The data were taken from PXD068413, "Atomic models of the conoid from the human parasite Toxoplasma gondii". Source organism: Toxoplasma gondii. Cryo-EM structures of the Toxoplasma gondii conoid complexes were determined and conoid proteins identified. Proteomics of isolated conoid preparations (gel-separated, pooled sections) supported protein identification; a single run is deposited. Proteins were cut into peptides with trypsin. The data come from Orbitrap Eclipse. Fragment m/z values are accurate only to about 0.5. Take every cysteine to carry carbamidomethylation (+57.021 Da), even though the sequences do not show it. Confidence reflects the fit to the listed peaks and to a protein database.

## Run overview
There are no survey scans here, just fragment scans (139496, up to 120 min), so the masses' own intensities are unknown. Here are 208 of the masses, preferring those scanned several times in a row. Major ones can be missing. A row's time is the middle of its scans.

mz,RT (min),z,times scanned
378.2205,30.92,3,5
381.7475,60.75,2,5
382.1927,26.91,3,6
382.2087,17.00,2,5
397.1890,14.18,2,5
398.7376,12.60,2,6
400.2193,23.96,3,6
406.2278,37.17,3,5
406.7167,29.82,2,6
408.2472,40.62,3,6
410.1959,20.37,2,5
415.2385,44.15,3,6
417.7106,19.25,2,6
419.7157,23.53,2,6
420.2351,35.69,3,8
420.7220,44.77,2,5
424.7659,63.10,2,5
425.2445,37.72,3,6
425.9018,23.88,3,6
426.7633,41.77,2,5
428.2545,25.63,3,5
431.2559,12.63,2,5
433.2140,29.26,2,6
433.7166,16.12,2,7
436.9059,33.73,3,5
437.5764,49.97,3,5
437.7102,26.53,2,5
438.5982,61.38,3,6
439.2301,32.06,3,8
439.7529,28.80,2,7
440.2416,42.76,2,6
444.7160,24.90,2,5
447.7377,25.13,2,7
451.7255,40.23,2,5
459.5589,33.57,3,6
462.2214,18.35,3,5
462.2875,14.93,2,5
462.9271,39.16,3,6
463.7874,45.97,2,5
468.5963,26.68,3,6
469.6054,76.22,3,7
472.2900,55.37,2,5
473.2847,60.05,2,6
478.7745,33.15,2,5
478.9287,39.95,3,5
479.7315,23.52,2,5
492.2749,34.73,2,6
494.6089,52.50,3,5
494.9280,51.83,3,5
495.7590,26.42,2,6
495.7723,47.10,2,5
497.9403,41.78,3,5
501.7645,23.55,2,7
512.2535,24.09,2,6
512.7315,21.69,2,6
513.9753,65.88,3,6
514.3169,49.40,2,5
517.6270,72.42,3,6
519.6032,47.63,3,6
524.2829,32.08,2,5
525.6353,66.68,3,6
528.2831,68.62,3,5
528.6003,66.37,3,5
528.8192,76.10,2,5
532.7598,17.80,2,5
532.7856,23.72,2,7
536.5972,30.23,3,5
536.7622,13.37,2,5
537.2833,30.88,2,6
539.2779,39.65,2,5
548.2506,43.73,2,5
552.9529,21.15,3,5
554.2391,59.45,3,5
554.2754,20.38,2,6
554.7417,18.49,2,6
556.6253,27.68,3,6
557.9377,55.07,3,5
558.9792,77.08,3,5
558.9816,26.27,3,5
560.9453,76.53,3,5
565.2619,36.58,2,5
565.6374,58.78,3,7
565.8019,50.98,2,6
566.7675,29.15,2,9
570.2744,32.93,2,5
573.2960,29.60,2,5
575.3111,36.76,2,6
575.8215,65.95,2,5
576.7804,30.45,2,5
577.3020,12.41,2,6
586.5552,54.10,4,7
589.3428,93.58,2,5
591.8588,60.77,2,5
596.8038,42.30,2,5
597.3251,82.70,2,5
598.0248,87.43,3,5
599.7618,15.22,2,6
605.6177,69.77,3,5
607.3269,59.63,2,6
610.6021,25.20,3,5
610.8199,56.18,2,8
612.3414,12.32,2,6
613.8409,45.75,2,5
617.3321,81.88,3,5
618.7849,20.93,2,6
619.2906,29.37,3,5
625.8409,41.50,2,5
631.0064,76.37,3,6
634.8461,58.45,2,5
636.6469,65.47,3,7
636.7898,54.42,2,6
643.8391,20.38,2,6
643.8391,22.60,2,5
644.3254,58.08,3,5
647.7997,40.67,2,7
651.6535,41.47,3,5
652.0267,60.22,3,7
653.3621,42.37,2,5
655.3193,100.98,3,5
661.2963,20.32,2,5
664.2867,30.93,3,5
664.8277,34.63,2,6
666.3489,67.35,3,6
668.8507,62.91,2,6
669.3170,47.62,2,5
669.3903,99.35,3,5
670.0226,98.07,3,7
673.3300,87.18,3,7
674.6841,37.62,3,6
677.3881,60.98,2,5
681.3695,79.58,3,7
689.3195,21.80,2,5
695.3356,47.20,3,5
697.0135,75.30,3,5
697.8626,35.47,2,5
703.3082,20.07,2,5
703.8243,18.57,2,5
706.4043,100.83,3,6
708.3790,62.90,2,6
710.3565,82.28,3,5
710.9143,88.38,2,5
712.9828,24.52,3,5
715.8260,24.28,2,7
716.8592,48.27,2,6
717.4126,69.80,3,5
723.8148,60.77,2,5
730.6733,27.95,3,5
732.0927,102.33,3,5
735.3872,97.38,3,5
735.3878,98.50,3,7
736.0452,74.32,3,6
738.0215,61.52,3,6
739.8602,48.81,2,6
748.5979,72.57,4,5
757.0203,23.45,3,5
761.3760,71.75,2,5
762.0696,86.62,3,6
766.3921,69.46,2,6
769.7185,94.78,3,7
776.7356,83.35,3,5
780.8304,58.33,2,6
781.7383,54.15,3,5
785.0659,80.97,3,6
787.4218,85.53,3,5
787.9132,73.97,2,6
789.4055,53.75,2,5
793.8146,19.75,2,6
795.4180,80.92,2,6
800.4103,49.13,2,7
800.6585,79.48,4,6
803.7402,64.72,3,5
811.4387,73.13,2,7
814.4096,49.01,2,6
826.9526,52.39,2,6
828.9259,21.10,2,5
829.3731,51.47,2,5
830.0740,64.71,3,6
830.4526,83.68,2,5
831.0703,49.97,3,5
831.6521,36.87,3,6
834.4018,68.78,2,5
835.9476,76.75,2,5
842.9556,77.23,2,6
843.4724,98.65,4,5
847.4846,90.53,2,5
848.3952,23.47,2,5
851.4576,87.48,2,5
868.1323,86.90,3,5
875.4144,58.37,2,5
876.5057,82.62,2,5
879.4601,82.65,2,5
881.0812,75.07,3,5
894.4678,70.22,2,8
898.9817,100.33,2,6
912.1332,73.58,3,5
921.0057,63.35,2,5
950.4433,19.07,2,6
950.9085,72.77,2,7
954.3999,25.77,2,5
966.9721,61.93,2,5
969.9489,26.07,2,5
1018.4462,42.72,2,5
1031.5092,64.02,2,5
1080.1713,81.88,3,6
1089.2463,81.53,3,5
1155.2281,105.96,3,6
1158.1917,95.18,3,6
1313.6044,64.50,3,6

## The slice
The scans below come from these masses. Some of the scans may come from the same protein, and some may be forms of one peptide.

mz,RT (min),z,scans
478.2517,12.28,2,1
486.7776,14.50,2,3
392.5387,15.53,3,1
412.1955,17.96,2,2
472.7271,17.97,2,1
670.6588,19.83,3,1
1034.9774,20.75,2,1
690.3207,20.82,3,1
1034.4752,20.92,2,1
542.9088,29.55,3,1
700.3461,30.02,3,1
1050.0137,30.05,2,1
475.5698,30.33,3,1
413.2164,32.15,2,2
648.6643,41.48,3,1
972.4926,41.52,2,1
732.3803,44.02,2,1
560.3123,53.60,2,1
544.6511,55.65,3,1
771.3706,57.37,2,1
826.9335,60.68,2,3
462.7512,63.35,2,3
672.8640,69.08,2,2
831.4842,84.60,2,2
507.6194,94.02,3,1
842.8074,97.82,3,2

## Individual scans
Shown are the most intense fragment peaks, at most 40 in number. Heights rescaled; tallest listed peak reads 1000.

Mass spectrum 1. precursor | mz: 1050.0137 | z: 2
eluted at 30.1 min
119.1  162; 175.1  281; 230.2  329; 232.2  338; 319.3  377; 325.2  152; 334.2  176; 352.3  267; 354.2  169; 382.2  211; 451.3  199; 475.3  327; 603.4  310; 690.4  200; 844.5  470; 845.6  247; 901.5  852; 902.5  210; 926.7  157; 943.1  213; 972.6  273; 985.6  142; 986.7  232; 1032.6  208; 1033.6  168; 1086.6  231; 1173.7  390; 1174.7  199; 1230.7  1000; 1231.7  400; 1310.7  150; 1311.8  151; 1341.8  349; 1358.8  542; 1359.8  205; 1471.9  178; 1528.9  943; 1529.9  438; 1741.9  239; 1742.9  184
Annotated peaks:
mz,ion
175.1,y1
319.3,y3
475.3,y5
603.4,y7
690.4,y8
844.5,y10
901.5,y11
972.6,y12
1086.6,y13
1173.7,y14
1230.7,y15
1358.8,y16
1471.9,y17
1528.9,y18
1741.9,y21
230.2,b2
985.6,a11
926.7,b10 or y22-18^2
845.6,y10 isotope
902.5,y11 isotope
1174.7,y14 isotope
1231.7,y15 isotope
1359.8,y16 isotope
1529.9,y18 isotope
1742.9,y21 isotope
Top hit: TQQGGVGLQGSNAGPGSGAGVGSR (0.99)
Source protein: AP2 domain transcription factor AP2X-7 (AP2X7, S8GDK2)

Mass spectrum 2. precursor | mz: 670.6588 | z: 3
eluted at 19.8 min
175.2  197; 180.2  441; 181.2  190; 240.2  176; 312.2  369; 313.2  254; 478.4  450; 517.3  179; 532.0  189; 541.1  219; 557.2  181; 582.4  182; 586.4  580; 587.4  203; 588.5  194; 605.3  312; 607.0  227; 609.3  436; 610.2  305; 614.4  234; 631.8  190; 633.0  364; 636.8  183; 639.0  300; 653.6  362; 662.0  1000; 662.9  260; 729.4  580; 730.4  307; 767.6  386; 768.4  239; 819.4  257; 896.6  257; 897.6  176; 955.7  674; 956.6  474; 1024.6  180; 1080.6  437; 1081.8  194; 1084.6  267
Annotated peaks:
mz,ion
175.2,y1
312.2,y2
609.3,y5
767.6,y7
896.6,y8
1024.6,y10
240.2,b3
729.4,b8
730.4,b8 isotope
768.4,y7 isotope
897.6,y8 isotope
Top hit: APAHPLAAPCGAEGTPEAHR (0.99)
Source protein: Uncharacterized protein (TGME49_209108, S8GUS3)

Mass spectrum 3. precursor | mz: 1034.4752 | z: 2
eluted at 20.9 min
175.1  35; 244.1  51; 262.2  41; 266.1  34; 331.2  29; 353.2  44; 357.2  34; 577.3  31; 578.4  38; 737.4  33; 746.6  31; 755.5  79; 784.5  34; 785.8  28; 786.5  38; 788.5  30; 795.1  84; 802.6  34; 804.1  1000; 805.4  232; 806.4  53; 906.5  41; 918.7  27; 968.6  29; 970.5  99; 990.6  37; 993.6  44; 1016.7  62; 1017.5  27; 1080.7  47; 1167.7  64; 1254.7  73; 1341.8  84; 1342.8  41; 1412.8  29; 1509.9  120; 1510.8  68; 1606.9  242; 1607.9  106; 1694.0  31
Annotated peaks:
mz,ion
805.4,y8
906.5,y9
993.6,y10
1080.7,y11
1167.7,y12
1254.7,y13
1341.8,y14
1412.8,y15
1509.9,y16
755.5,y16^2
1606.9,y17
804.1,y17^2
1694.0,y18
788.5,y8-17
746.6,y16-18^2
795.1,y17-18^2
357.2,b4-18
970.5,b11-18
786.5,a9
806.4,y8 isotope
1510.8,y16 isotope
1607.9,y17 isotope
Top hit: SSSLSPPASSSSSTPSSNSASR (0.99)
Source protein: Metaxin glutathione S-transferase domain-containing protein (TGME49_255440, A0A125YUW8)

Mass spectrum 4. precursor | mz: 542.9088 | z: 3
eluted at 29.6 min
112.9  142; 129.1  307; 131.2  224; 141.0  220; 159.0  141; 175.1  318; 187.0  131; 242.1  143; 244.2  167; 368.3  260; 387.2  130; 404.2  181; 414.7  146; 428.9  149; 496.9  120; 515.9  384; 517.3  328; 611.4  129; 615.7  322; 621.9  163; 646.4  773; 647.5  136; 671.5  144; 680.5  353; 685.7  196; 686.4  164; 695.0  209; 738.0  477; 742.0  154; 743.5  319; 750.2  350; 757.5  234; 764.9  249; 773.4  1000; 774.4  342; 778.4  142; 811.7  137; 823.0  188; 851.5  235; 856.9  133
Annotated peaks:
mz,ion
175.1,y1
685.7,y11^2
387.2,b4
743.5,b7
428.9,b8^2
Top hit: EAGELDQLM[Oxidation]M[Oxidation]SSQR (0.90)
Source protein: AP2 domain transcription factor AP2X-7 (AP2X7, S8GDK2)

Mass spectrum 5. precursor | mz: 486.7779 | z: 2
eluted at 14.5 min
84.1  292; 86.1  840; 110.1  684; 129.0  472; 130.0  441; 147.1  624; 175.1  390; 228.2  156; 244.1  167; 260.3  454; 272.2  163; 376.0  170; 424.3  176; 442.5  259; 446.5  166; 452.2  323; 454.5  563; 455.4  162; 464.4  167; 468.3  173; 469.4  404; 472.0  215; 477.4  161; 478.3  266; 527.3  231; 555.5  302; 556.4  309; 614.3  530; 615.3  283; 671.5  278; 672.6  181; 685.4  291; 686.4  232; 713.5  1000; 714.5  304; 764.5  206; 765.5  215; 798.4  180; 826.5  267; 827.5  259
Annotated peaks:
mz,ion
147.1,y1
260.3,y2
228.2,b2
272.2,b5^2
614.3,b6
713.5,b7
826.5,b8
685.4,a7
129.0,a1 or y1-18
86.1,imm. L/I
615.3,b6 isotope
714.5,b7 isotope
Top hit: RADEAAVLK (0.99)
Source protein: Metaxin glutathione S-transferase domain-containing protein (TGME49_255440, A0A125YUW8)

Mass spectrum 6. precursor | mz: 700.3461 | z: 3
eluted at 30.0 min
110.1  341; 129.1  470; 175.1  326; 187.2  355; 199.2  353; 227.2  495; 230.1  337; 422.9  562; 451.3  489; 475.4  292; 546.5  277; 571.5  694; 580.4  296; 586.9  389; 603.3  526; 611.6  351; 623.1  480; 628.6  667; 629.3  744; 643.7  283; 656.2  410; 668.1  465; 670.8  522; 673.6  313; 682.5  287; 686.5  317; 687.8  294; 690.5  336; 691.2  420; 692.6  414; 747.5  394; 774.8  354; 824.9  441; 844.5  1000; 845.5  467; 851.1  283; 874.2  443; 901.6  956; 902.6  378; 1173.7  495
Same neutral mass as scan 1, in a different charge state and at about the same time. Shared peaks include that scan's b2, y1, y5, y7, y8, y10, y11 and y14.
Annotated peaks:
mz,ion
175.1,y1
475.4,y5
546.5,y6
603.3,y7
690.5,y8
747.5,y9
844.5,y10
422.9,y10^2
901.6,y11
451.3,y11^2
1173.7,y14
230.1,b2
571.5,b6
628.6,b14^2
668.1,b15-18^2
845.5,y10 isotope
902.6,y11 isotope
Top hit: TQQGGVGLQGSNAGPGSGAGVGSR (0.99)
Source protein: AP2 domain transcription factor AP2X-7 (AP2X7, S8GDK2)

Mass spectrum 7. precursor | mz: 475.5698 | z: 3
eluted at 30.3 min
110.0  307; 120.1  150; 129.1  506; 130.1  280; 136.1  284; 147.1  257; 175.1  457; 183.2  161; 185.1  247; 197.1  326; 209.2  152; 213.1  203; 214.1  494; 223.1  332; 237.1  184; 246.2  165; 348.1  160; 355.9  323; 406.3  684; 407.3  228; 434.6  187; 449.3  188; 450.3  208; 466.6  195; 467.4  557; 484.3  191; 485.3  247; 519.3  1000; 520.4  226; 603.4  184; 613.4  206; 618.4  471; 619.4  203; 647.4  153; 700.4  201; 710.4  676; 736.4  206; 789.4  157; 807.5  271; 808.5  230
Annotated peaks:
mz,ion
175.1,y1
246.2,y2
406.3,y3
519.3,y4
618.4,y5
237.1,b2
467.4,b4
736.4,b7
807.5,b8
449.3,b4-18
209.2,a2
110.0,imm. H
407.3,y3 isotope
520.4,y4 isotope
619.4,y5 isotope
Top hit: HVETPDGAVLCAR (0.99)
Source protein: Transmembrane 9 superfamily member (TGME49_290940, S8GHX4)

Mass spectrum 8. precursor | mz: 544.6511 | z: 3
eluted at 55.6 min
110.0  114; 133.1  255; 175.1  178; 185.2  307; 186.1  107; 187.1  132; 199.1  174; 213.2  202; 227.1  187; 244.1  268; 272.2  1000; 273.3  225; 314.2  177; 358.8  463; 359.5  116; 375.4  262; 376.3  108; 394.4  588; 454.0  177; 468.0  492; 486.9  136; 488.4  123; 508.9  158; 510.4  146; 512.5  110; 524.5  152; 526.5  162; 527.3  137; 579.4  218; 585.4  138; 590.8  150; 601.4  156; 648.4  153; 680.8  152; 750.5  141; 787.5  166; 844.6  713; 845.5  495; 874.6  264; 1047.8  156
Annotated peaks:
mz,ion
175.1,y1
272.2,y2
488.4,y4
585.4,y5
579.4,b5
358.8,b6^2
787.5,b7
394.4,b7^2
468.0,b8^2
524.5,b9^2
486.9,b13^3 or y13-18^3
110.0,imm. H
Top hit: RPLVIHAFLPTDPR (0.99)
Source protein: Metaxin glutathione S-transferase domain-containing protein (TGME49_255440, A0A125YUW8)

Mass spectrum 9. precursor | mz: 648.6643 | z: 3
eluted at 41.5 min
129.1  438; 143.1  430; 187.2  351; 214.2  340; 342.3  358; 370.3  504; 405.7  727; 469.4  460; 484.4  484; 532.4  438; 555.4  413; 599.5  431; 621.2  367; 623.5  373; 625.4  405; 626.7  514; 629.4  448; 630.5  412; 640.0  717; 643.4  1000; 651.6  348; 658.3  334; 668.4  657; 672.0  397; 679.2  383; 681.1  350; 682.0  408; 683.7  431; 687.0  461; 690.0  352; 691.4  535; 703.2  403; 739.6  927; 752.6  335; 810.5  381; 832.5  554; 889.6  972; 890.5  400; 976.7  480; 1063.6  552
Annotated peaks:
mz,ion
532.4,y6
832.5,y9
889.6,y10
976.7,y11
1063.6,y12
143.1,b2
214.2,b3
342.3,b4
484.4,b6
555.4,b7
668.4,b8
739.6,b9
810.5,b10
129.1,y1-18
890.5,y10 isotope
Top hit: AAAQAAALAAASSGGQDGAASVK (0.99)
Source protein: AP2 domain transcription factor AP2X-7 (AP2X7, S8GDK2)

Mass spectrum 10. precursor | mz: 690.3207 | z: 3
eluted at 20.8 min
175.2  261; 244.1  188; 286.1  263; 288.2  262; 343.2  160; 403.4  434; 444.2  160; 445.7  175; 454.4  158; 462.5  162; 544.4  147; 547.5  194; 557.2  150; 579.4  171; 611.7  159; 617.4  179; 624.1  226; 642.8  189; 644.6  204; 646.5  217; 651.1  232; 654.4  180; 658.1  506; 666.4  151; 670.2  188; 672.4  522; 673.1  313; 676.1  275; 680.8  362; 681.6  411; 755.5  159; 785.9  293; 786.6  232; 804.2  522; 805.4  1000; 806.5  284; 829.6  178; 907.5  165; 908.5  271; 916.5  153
Annotated peaks:
mz,ion
805.4,y8
403.4,y8^2
755.5,y16^2
804.2,y17^2
462.5,b5
680.8,b15^2
444.2,b5-18
175.2,y1 or b2
244.1,b3-18 or y2-18
806.5,y8 isotope
Top hit: SSSLSPPASSSSSTPSSNSASR selected as M+1 (0.60) or other (0.40)
Source protein: Metaxin glutathione S-transferase domain-containing protein (TGME49_255440, A0A125YUW8), if the peptide is right

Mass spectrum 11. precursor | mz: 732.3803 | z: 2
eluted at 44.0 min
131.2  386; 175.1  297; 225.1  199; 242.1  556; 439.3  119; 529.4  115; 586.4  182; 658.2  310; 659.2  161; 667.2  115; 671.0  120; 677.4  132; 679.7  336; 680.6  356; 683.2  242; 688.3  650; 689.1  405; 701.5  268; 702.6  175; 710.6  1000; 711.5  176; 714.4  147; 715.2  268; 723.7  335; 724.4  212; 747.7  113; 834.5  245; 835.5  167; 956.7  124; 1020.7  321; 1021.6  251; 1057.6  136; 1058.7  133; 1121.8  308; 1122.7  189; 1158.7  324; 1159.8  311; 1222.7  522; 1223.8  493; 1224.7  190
Annotated peaks:
mz,ion
175.1,y1
529.4,y4
747.7,y6
834.5,y7
1020.7,y9
1121.8,y10
1222.7,y11
242.1,b2
667.2,y12-18^2
225.1,b2-17
723.7,p-18^2
835.5,y7 isotope
1021.6,y9 isotope
1122.7,y10 isotope
1223.8,y11 isotope
Top hit: LQTTGESAM[Oxidation]QLLR (0.99)
Source protein: DNA-directed RNA polymerase I RPAC2 (TGME49_261540, A0A125YT58)

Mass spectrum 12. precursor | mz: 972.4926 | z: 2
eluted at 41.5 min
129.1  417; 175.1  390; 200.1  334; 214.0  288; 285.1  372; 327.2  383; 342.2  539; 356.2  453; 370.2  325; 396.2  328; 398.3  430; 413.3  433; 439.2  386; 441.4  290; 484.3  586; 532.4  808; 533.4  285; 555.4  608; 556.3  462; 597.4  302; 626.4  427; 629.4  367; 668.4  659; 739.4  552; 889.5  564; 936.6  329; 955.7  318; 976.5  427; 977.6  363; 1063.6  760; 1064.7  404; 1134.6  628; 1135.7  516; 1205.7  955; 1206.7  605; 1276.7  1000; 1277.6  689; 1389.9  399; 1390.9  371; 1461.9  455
The same neutral mass as scan 9, at another charge and at about the same time. The peaks in common include scan 9's b6, b7, b8, b9, y6, y10, y11 and y12.
Annotated peaks:
mz,ion
532.4,y6
889.5,y10
976.5,y11
1063.6,y12
1134.6,y13
1205.7,y14
1276.7,y15
1389.9,y16
214.0,b3
342.2,b4
413.3,b5
484.3,b6
555.4,b7
668.4,b8
739.4,b9
441.4,b11^2
129.1,y1-18
533.4,y6 isotope
1064.7,y12 isotope
1135.7,y13 isotope
1206.7,y14 isotope
1277.6,y15 isotope
1390.9,y16 isotope
Top hit: AAAQAAALAAASSGGQDGAASVK (0.99)
Source protein: AP2 domain transcription factor AP2X-7 (AP2X7, S8GDK2)

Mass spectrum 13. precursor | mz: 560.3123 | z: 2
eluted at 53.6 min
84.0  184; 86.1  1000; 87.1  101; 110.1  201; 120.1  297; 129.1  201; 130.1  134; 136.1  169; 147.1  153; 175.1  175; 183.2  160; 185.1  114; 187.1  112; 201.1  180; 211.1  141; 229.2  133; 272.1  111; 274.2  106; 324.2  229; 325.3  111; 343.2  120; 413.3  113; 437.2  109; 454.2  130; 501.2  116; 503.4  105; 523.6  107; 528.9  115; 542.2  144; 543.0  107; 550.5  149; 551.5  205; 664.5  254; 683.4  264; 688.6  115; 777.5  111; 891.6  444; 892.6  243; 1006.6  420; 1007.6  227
Annotated peaks:
mz,ion
175.1,y1
274.2,y2
550.5,y4
664.5,y5
777.5,y6
891.6,y8
1006.6,y9
229.2,b2
343.2,b4
201.1,a2
551.5,p-18^2
136.1,imm. Y
892.6,y8 isotope
1007.6,y9 isotope
Top hit: IDGGINYIVR (0.99)
Source protein: V-type ATPase, D subunit protein (TGME49_281920, S8F3M1)

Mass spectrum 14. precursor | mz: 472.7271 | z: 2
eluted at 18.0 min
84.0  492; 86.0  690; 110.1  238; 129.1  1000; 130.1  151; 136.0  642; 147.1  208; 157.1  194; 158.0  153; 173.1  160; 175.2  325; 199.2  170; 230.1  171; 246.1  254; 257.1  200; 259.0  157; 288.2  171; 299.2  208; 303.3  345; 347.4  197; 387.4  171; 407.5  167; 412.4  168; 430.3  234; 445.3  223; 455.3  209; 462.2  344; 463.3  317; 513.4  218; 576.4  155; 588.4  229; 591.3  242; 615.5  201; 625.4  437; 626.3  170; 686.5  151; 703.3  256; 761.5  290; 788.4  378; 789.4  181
Annotated peaks:
mz,ion
175.2,y1
246.1,y2
347.4,y3
462.2,y4
625.4,y5
788.4,y6
157.1,b2
445.3,y4-17
129.1,a2
136.0,imm. Y
626.3,y5 isotope
789.4,y6 isotope
Top hit: GVYYDTAR (0.99)
Source protein: AP2 domain transcription factor AP2X-7 (AP2X7, S8GDK2)

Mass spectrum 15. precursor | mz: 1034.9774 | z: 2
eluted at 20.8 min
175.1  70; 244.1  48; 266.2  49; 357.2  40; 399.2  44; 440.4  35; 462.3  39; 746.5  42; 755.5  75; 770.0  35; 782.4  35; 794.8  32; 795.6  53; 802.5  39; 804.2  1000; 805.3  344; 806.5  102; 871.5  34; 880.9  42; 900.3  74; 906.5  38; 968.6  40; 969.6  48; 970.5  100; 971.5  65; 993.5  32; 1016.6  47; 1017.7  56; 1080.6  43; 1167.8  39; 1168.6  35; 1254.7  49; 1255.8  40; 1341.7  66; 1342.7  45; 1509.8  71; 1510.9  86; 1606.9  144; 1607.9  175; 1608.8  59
Annotated peaks:
mz,ion
906.5,y9
993.5,y10
1080.6,y11
1254.7,y13
1341.7,y14
1509.8,y16
755.5,y16^2
1606.9,y17
804.2,y17^2
462.3,b5
746.5,y16-18^2
244.1,b3-18
357.2,b4-18
970.5,b11-18
1255.8,y13 isotope
1607.9,y17 isotope
Top hit: SSSLSPPASSSSSTPSSNSASR selected as M+1 (0.90)
Source protein: Metaxin glutathione S-transferase domain-containing protein (TGME49_255440, A0A125YUW8)

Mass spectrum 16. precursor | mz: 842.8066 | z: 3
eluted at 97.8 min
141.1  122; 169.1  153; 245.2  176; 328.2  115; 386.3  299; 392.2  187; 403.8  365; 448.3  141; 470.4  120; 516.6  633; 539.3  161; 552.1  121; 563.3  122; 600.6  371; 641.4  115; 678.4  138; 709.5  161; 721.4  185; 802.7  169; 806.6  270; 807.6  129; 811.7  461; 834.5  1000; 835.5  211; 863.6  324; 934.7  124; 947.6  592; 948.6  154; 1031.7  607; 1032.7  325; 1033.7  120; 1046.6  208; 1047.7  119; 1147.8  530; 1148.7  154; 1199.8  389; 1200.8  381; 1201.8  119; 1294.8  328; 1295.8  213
Annotated peaks:
mz,ion
386.3,y4
709.5,y7
806.6,y8
403.8,y8^2
863.6,y9
1031.7,y11
516.6,y11^2
552.1,y12^2
1199.8,y13
721.4,y16^2
245.2,b6^2
600.6,b14^2
641.4,b8-18
934.7,y10 or y21^2
807.6,y8 isotope
1032.7,y11 isotope
Top hit: SSVSGAGLLGSGLLGAPAPAGPPLLPGGR (0.90)
Source protein: Uncharacterized protein (TGME49_209108, S8GUS3)

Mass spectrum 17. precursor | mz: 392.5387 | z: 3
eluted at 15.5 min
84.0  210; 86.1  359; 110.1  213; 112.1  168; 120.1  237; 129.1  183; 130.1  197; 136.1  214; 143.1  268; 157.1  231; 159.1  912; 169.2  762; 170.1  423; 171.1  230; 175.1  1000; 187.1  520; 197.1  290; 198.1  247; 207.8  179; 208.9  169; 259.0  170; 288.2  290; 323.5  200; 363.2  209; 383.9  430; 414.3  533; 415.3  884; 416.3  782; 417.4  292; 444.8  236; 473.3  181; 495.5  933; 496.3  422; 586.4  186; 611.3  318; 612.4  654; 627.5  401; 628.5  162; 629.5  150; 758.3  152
Annotated peaks: no assignments
Top hit: none found

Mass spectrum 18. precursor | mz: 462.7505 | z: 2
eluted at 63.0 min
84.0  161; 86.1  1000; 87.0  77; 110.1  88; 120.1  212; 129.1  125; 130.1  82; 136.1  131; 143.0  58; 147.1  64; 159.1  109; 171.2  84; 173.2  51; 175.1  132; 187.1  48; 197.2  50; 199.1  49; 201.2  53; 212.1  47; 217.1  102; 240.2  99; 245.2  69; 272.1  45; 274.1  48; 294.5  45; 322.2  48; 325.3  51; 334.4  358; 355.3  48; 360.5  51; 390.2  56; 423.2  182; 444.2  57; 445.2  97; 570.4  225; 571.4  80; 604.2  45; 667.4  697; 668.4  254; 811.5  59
Annotated peaks:
mz,ion
175.1,y1
322.2,y2
423.2,y3
570.4,y4
667.4,y5
334.4,y5^2
355.3,b4
240.2,b3-18
86.1,imm. L/I
120.1,imm. F
571.4,y4 isotope
668.4,y5 isotope
Top hit: GSLPFTFR (0.99)
Source protein: carbonic anhydrase (TGME49_259950, S8F479)

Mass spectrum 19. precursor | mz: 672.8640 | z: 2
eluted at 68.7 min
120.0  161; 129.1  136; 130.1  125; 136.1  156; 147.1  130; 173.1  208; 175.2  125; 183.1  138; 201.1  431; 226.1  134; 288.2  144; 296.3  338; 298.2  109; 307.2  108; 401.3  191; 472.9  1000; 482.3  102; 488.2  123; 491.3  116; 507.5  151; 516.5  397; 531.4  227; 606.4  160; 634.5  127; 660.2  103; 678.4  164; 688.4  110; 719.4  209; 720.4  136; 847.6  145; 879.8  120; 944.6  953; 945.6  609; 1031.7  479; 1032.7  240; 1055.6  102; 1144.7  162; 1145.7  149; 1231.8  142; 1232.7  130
Annotated peaks:
mz,ion
147.1,y1
307.2,y2
491.3,y4
606.4,y5
719.4,y6
847.6,y7
944.6,y8
472.9,y8^2
1031.7,y9
516.5,y9^2
1144.7,y10
1231.8,y11
201.1,b2
401.3,b4
129.1,y1-18
507.5,y9-18^2
183.1,b2-18
296.3,b3-18
173.1,a2
945.6,y8 isotope
1032.7,y9 isotope
1232.7,y11 isotope
Top hit: ISLSPQLDALCK (0.99)
Source protein: Metaxin glutathione S-transferase domain-containing protein (TGME49_255440, A0A125YUW8)

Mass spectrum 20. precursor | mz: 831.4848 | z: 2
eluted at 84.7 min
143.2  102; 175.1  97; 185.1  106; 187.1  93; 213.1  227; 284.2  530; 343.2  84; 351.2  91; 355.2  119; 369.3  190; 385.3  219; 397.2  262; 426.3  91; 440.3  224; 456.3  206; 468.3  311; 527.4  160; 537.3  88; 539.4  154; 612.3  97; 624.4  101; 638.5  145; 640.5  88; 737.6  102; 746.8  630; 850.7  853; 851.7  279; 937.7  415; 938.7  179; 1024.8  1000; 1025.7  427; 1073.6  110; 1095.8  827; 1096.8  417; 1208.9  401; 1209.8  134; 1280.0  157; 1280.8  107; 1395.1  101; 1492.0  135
Annotated peaks:
mz,ion
175.1,y1
385.3,y3
456.3,y4
527.4,y5
640.5,y6
850.7,y8
937.7,y9
1024.8,y10
1095.8,y11
1208.9,y12
1280.0,y13
1492.0,y15
746.8,y15^2
638.5,b7
737.6,y15-18^2
143.2,a2
355.2,a4
426.3,a5
539.4,a6
851.7,y8 isotope
938.7,y9 isotope
1025.7,y10 isotope
1096.8,y11 isotope
1209.8,y12 isotope
1280.8,y13 isotope
Top hit: AVPDALASSPLLAAPLR (0.99)
Source protein: Uncharacterized protein (TGME49_209108, S8GUS3)

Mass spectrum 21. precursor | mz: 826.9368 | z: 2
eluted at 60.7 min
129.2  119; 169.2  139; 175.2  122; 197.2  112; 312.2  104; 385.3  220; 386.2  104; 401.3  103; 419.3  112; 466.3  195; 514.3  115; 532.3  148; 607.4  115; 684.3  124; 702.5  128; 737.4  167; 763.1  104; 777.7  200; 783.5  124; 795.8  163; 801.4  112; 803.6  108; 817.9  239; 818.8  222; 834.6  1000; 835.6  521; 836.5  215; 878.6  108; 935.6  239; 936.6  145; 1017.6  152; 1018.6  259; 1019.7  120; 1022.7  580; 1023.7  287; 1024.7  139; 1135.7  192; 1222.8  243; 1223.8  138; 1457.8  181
Annotated peaks:
mz,ion
175.2,y1
466.3,y4
737.4,y7
834.6,y8
935.6,y9
1022.7,y10
1135.7,y11
1222.8,y12
777.7,y15^2
197.2,b2
169.2,a2
817.9,p-18^2
835.6,y8 isotope
936.6,y9 isotope
1023.7,y10 isotope
1223.8,y12 isotope
Top hit: VPSFSLSTPPSSPPPR (0.99)
Source protein: Metaxin glutathione S-transferase domain-containing protein (TGME49_255440, A0A125YUW8)

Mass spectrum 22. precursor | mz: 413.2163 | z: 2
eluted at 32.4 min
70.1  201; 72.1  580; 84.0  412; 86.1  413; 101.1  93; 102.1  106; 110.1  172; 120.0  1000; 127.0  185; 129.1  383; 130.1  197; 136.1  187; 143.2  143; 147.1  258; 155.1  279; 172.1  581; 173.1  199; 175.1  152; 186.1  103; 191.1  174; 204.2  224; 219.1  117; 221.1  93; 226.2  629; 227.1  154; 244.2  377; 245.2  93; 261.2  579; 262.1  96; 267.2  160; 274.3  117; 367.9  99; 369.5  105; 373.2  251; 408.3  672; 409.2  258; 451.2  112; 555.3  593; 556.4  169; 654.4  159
Annotated peaks:
mz,ion
147.1,y1
204.2,y2
261.2,y3
408.3,y4
555.3,y5
654.4,y6
172.1,b2
129.1,y1-18
186.1,y2-18
244.2,y3-17
155.1,b2-17
72.1,imm. V
120.0,imm. F
409.2,y4 isotope
556.4,y5 isotope
Top hit: GNVFFGGK (0.99)
Source protein: Metaxin glutathione S-transferase domain-containing protein (TGME49_255440, A0A125YUW8)

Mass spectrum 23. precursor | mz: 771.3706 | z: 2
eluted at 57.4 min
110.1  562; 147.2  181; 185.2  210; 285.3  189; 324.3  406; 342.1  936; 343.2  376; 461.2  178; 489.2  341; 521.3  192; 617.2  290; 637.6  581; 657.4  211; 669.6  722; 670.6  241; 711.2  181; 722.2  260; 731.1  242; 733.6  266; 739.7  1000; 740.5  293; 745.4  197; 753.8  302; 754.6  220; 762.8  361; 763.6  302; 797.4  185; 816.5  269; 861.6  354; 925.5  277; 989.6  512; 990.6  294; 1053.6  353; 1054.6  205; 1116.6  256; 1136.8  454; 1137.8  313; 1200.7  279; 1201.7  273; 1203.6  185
Annotated peaks:
mz,ion
521.3,y5
797.4,y7
925.5,y8
1053.6,y9
1200.7,y10
669.6,y11^2
342.1,b3
489.2,b4
617.2,b5
745.4,b6
285.3,y3-18
324.3,b3-18
461.2,a4
762.8,p-18^2
110.1,imm. H
1054.6,y9 isotope
Top hit: GFHFQQYIAM[Oxidation]AGR (0.99)
Source protein: Uncharacterized protein (TGME49_215610, S8ESP4)

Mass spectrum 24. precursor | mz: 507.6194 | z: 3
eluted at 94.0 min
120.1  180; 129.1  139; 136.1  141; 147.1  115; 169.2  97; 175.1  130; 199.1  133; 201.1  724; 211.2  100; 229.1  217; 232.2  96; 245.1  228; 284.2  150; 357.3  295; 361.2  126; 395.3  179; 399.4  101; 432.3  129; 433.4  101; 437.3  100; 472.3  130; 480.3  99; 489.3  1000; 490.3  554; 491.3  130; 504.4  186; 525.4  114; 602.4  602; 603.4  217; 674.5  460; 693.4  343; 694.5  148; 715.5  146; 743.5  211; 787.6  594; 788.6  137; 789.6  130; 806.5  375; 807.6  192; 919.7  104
Annotated peaks:
mz,ion
175.1,y1
232.2,y2
361.2,y3
432.3,y4
489.3,y5
602.4,y6
715.5,y7
284.2,b3
693.4,b8
806.5,b9
919.7,b10
472.3,y5-17
603.4,y6 isotope
694.5,b8 isotope
807.6,b9 isotope
Top hit: DPAPALGALLLGAEGR (0.99)
Source protein: Metaxin glutathione S-transferase domain-containing protein (TGME49_255440, A0A125YUW8)

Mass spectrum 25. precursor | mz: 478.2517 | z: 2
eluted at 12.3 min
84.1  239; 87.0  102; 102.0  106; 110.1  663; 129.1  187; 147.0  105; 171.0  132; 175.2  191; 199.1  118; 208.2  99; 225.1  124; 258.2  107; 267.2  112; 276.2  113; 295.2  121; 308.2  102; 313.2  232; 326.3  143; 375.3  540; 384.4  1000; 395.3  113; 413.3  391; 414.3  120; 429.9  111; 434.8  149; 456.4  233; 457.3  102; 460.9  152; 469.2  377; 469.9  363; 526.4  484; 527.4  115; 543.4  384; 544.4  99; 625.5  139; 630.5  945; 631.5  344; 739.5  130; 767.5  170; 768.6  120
Annotated peaks:
mz,ion
175.2,y1
456.4,y4
543.4,y5
630.5,y6
767.5,y7
384.4,y7^2
434.8,y8^2
326.3,b3
413.3,b4
526.4,y5-17
308.2,b3-18
395.3,b4-18
469.2,p-18^2
110.1,imm. H
414.3,b4 isotope
527.4,y5-17 isotope
544.4,y5 isotope
631.5,y6 isotope
Top hit: STHSSPLAR (0.99)
Source protein: Metaxin glutathione S-transferase domain-containing protein (TGME49_255440, A0A125YUW8)

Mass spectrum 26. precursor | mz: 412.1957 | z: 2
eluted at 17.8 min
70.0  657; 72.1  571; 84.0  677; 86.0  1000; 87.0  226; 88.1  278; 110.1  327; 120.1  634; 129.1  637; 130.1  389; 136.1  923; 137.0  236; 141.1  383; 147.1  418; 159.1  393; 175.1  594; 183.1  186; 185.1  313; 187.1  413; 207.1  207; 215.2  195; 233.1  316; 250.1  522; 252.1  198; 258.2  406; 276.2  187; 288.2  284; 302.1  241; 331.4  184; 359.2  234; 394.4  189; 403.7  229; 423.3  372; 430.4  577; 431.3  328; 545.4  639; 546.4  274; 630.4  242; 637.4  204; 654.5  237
Annotated peaks:
mz,ion
147.1,y1
276.2,y2
423.3,y3
637.4,y5
187.1,b2
302.1,b3
129.1,y1-18
159.1,a2
72.1,imm. V
120.1,imm. F
Top hit: ADDVFEK (0.98)
Source protein: AP2 domain transcription factor AP2X-7 (AP2X7, S8GDK2)

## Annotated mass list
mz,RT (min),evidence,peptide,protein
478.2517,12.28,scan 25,STHSSPLAR,Metaxin glutathione S-transferase domain-containing protein (A0A125YUW8)
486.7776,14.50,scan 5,RADEAAVLK,Metaxin glutathione S-transferase domain-containing protein (A0A125YUW8)
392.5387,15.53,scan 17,unassigned,-
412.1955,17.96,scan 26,ADDVFEK,AP2X7
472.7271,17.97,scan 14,GVYYDTAR,AP2X7
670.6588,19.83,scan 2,APAHPLAAPCGAEGTPEAHR,Uncharacterized protein (S8GUS3)
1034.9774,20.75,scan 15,SSSLSPPASSSSSTPSSNSASR selected as M+1,Metaxin glutathione S-transferase domain-containing protein (A0A125YUW8)
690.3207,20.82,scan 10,SSSLSPPASSSSSTPSSNSASR selected as M+1 (uncertain),"Metaxin glutathione S-transferase domain-containing protein (A0A125YUW8), if the peptide is right"
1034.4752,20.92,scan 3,SSSLSPPASSSSSTPSSNSASR,Metaxin glutathione S-transferase domain-containing protein (A0A125YUW8)
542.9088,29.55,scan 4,EAGELDQLM[Oxidation]M[Oxidation]SSQR,AP2X7
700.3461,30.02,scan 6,TQQGGVGLQGSNAGPGSGAGVGSR,AP2X7
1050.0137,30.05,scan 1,TQQGGVGLQGSNAGPGSGAGVGSR,AP2X7
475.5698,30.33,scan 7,HVETPDGAVLCAR,Transmembrane 9 superfamily member (S8GHX4)
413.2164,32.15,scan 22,GNVFFGGK,Metaxin glutathione S-transferase domain-containing protein (A0A125YUW8)
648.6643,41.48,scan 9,AAAQAAALAAASSGGQDGAASVK,AP2X7
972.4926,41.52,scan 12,AAAQAAALAAASSGGQDGAASVK,AP2X7
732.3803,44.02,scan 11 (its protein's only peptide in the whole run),LQTTGESAM[Oxidation]QLLR,DNA-directed RNA polymerase I RPAC2 (A0A125YT58) (rests on one peptide)
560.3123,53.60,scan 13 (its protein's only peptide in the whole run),IDGGINYIVR,"V-type ATPase, D subunit protein (S8F3M1) (rests on one peptide)"
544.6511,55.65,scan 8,RPLVIHAFLPTDPR,Metaxin glutathione S-transferase domain-containing protein (A0A125YUW8)
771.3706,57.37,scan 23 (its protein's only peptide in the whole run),GFHFQQYIAM[Oxidation]AGR,Uncharacterized protein (S8ESP4) (rests on one peptide)
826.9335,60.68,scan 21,VPSFSLSTPPSSPPPR,Metaxin glutathione S-transferase domain-containing protein (A0A125YUW8)
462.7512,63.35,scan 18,GSLPFTFR,carbonic anhydrase (S8F479)
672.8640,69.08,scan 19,ISLSPQLDALCK,Metaxin glutathione S-transferase domain-containing protein (A0A125YUW8)
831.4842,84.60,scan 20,AVPDALASSPLLAAPLR,Uncharacterized protein (S8GUS3)
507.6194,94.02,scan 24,DPAPALGALLLGAEGR,Metaxin glutathione S-transferase domain-containing protein (A0A125YUW8)
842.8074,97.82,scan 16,SSVSGAGLLGSGLLGAPAPAGPPLLPGGR,Uncharacterized protein (S8GUS3)

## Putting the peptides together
- Scans 1, 4, 6, 9, 12, 14 and 26: 5 peptides of AP2 domain transcription factor AP2X-7 (AP2X7, S8GDK2). These scans cover residues 370-392, 585-598, 609-616, 664-670 and 1270-1293 of its 1869 residues.
- Scans 2, 16 and 20: 3 peptides of Uncharacterized protein (TGME49_209108, S8GUS3). These scans cover residues 255-300 and 324-343 of its 400 residues.
- Scans 3, 5, 8, 15, 19, 21, 22, 24 and 25: 8 peptides of Metaxin glutathione S-transferase domain-containing protein (TGME49_255440, A0A125YUW8). These scans cover residues 6-21, 25-47, 113-128, 289-310, 364-372, 389-396 and 477-488 of its 571 residues. Scan 10 may belong here too.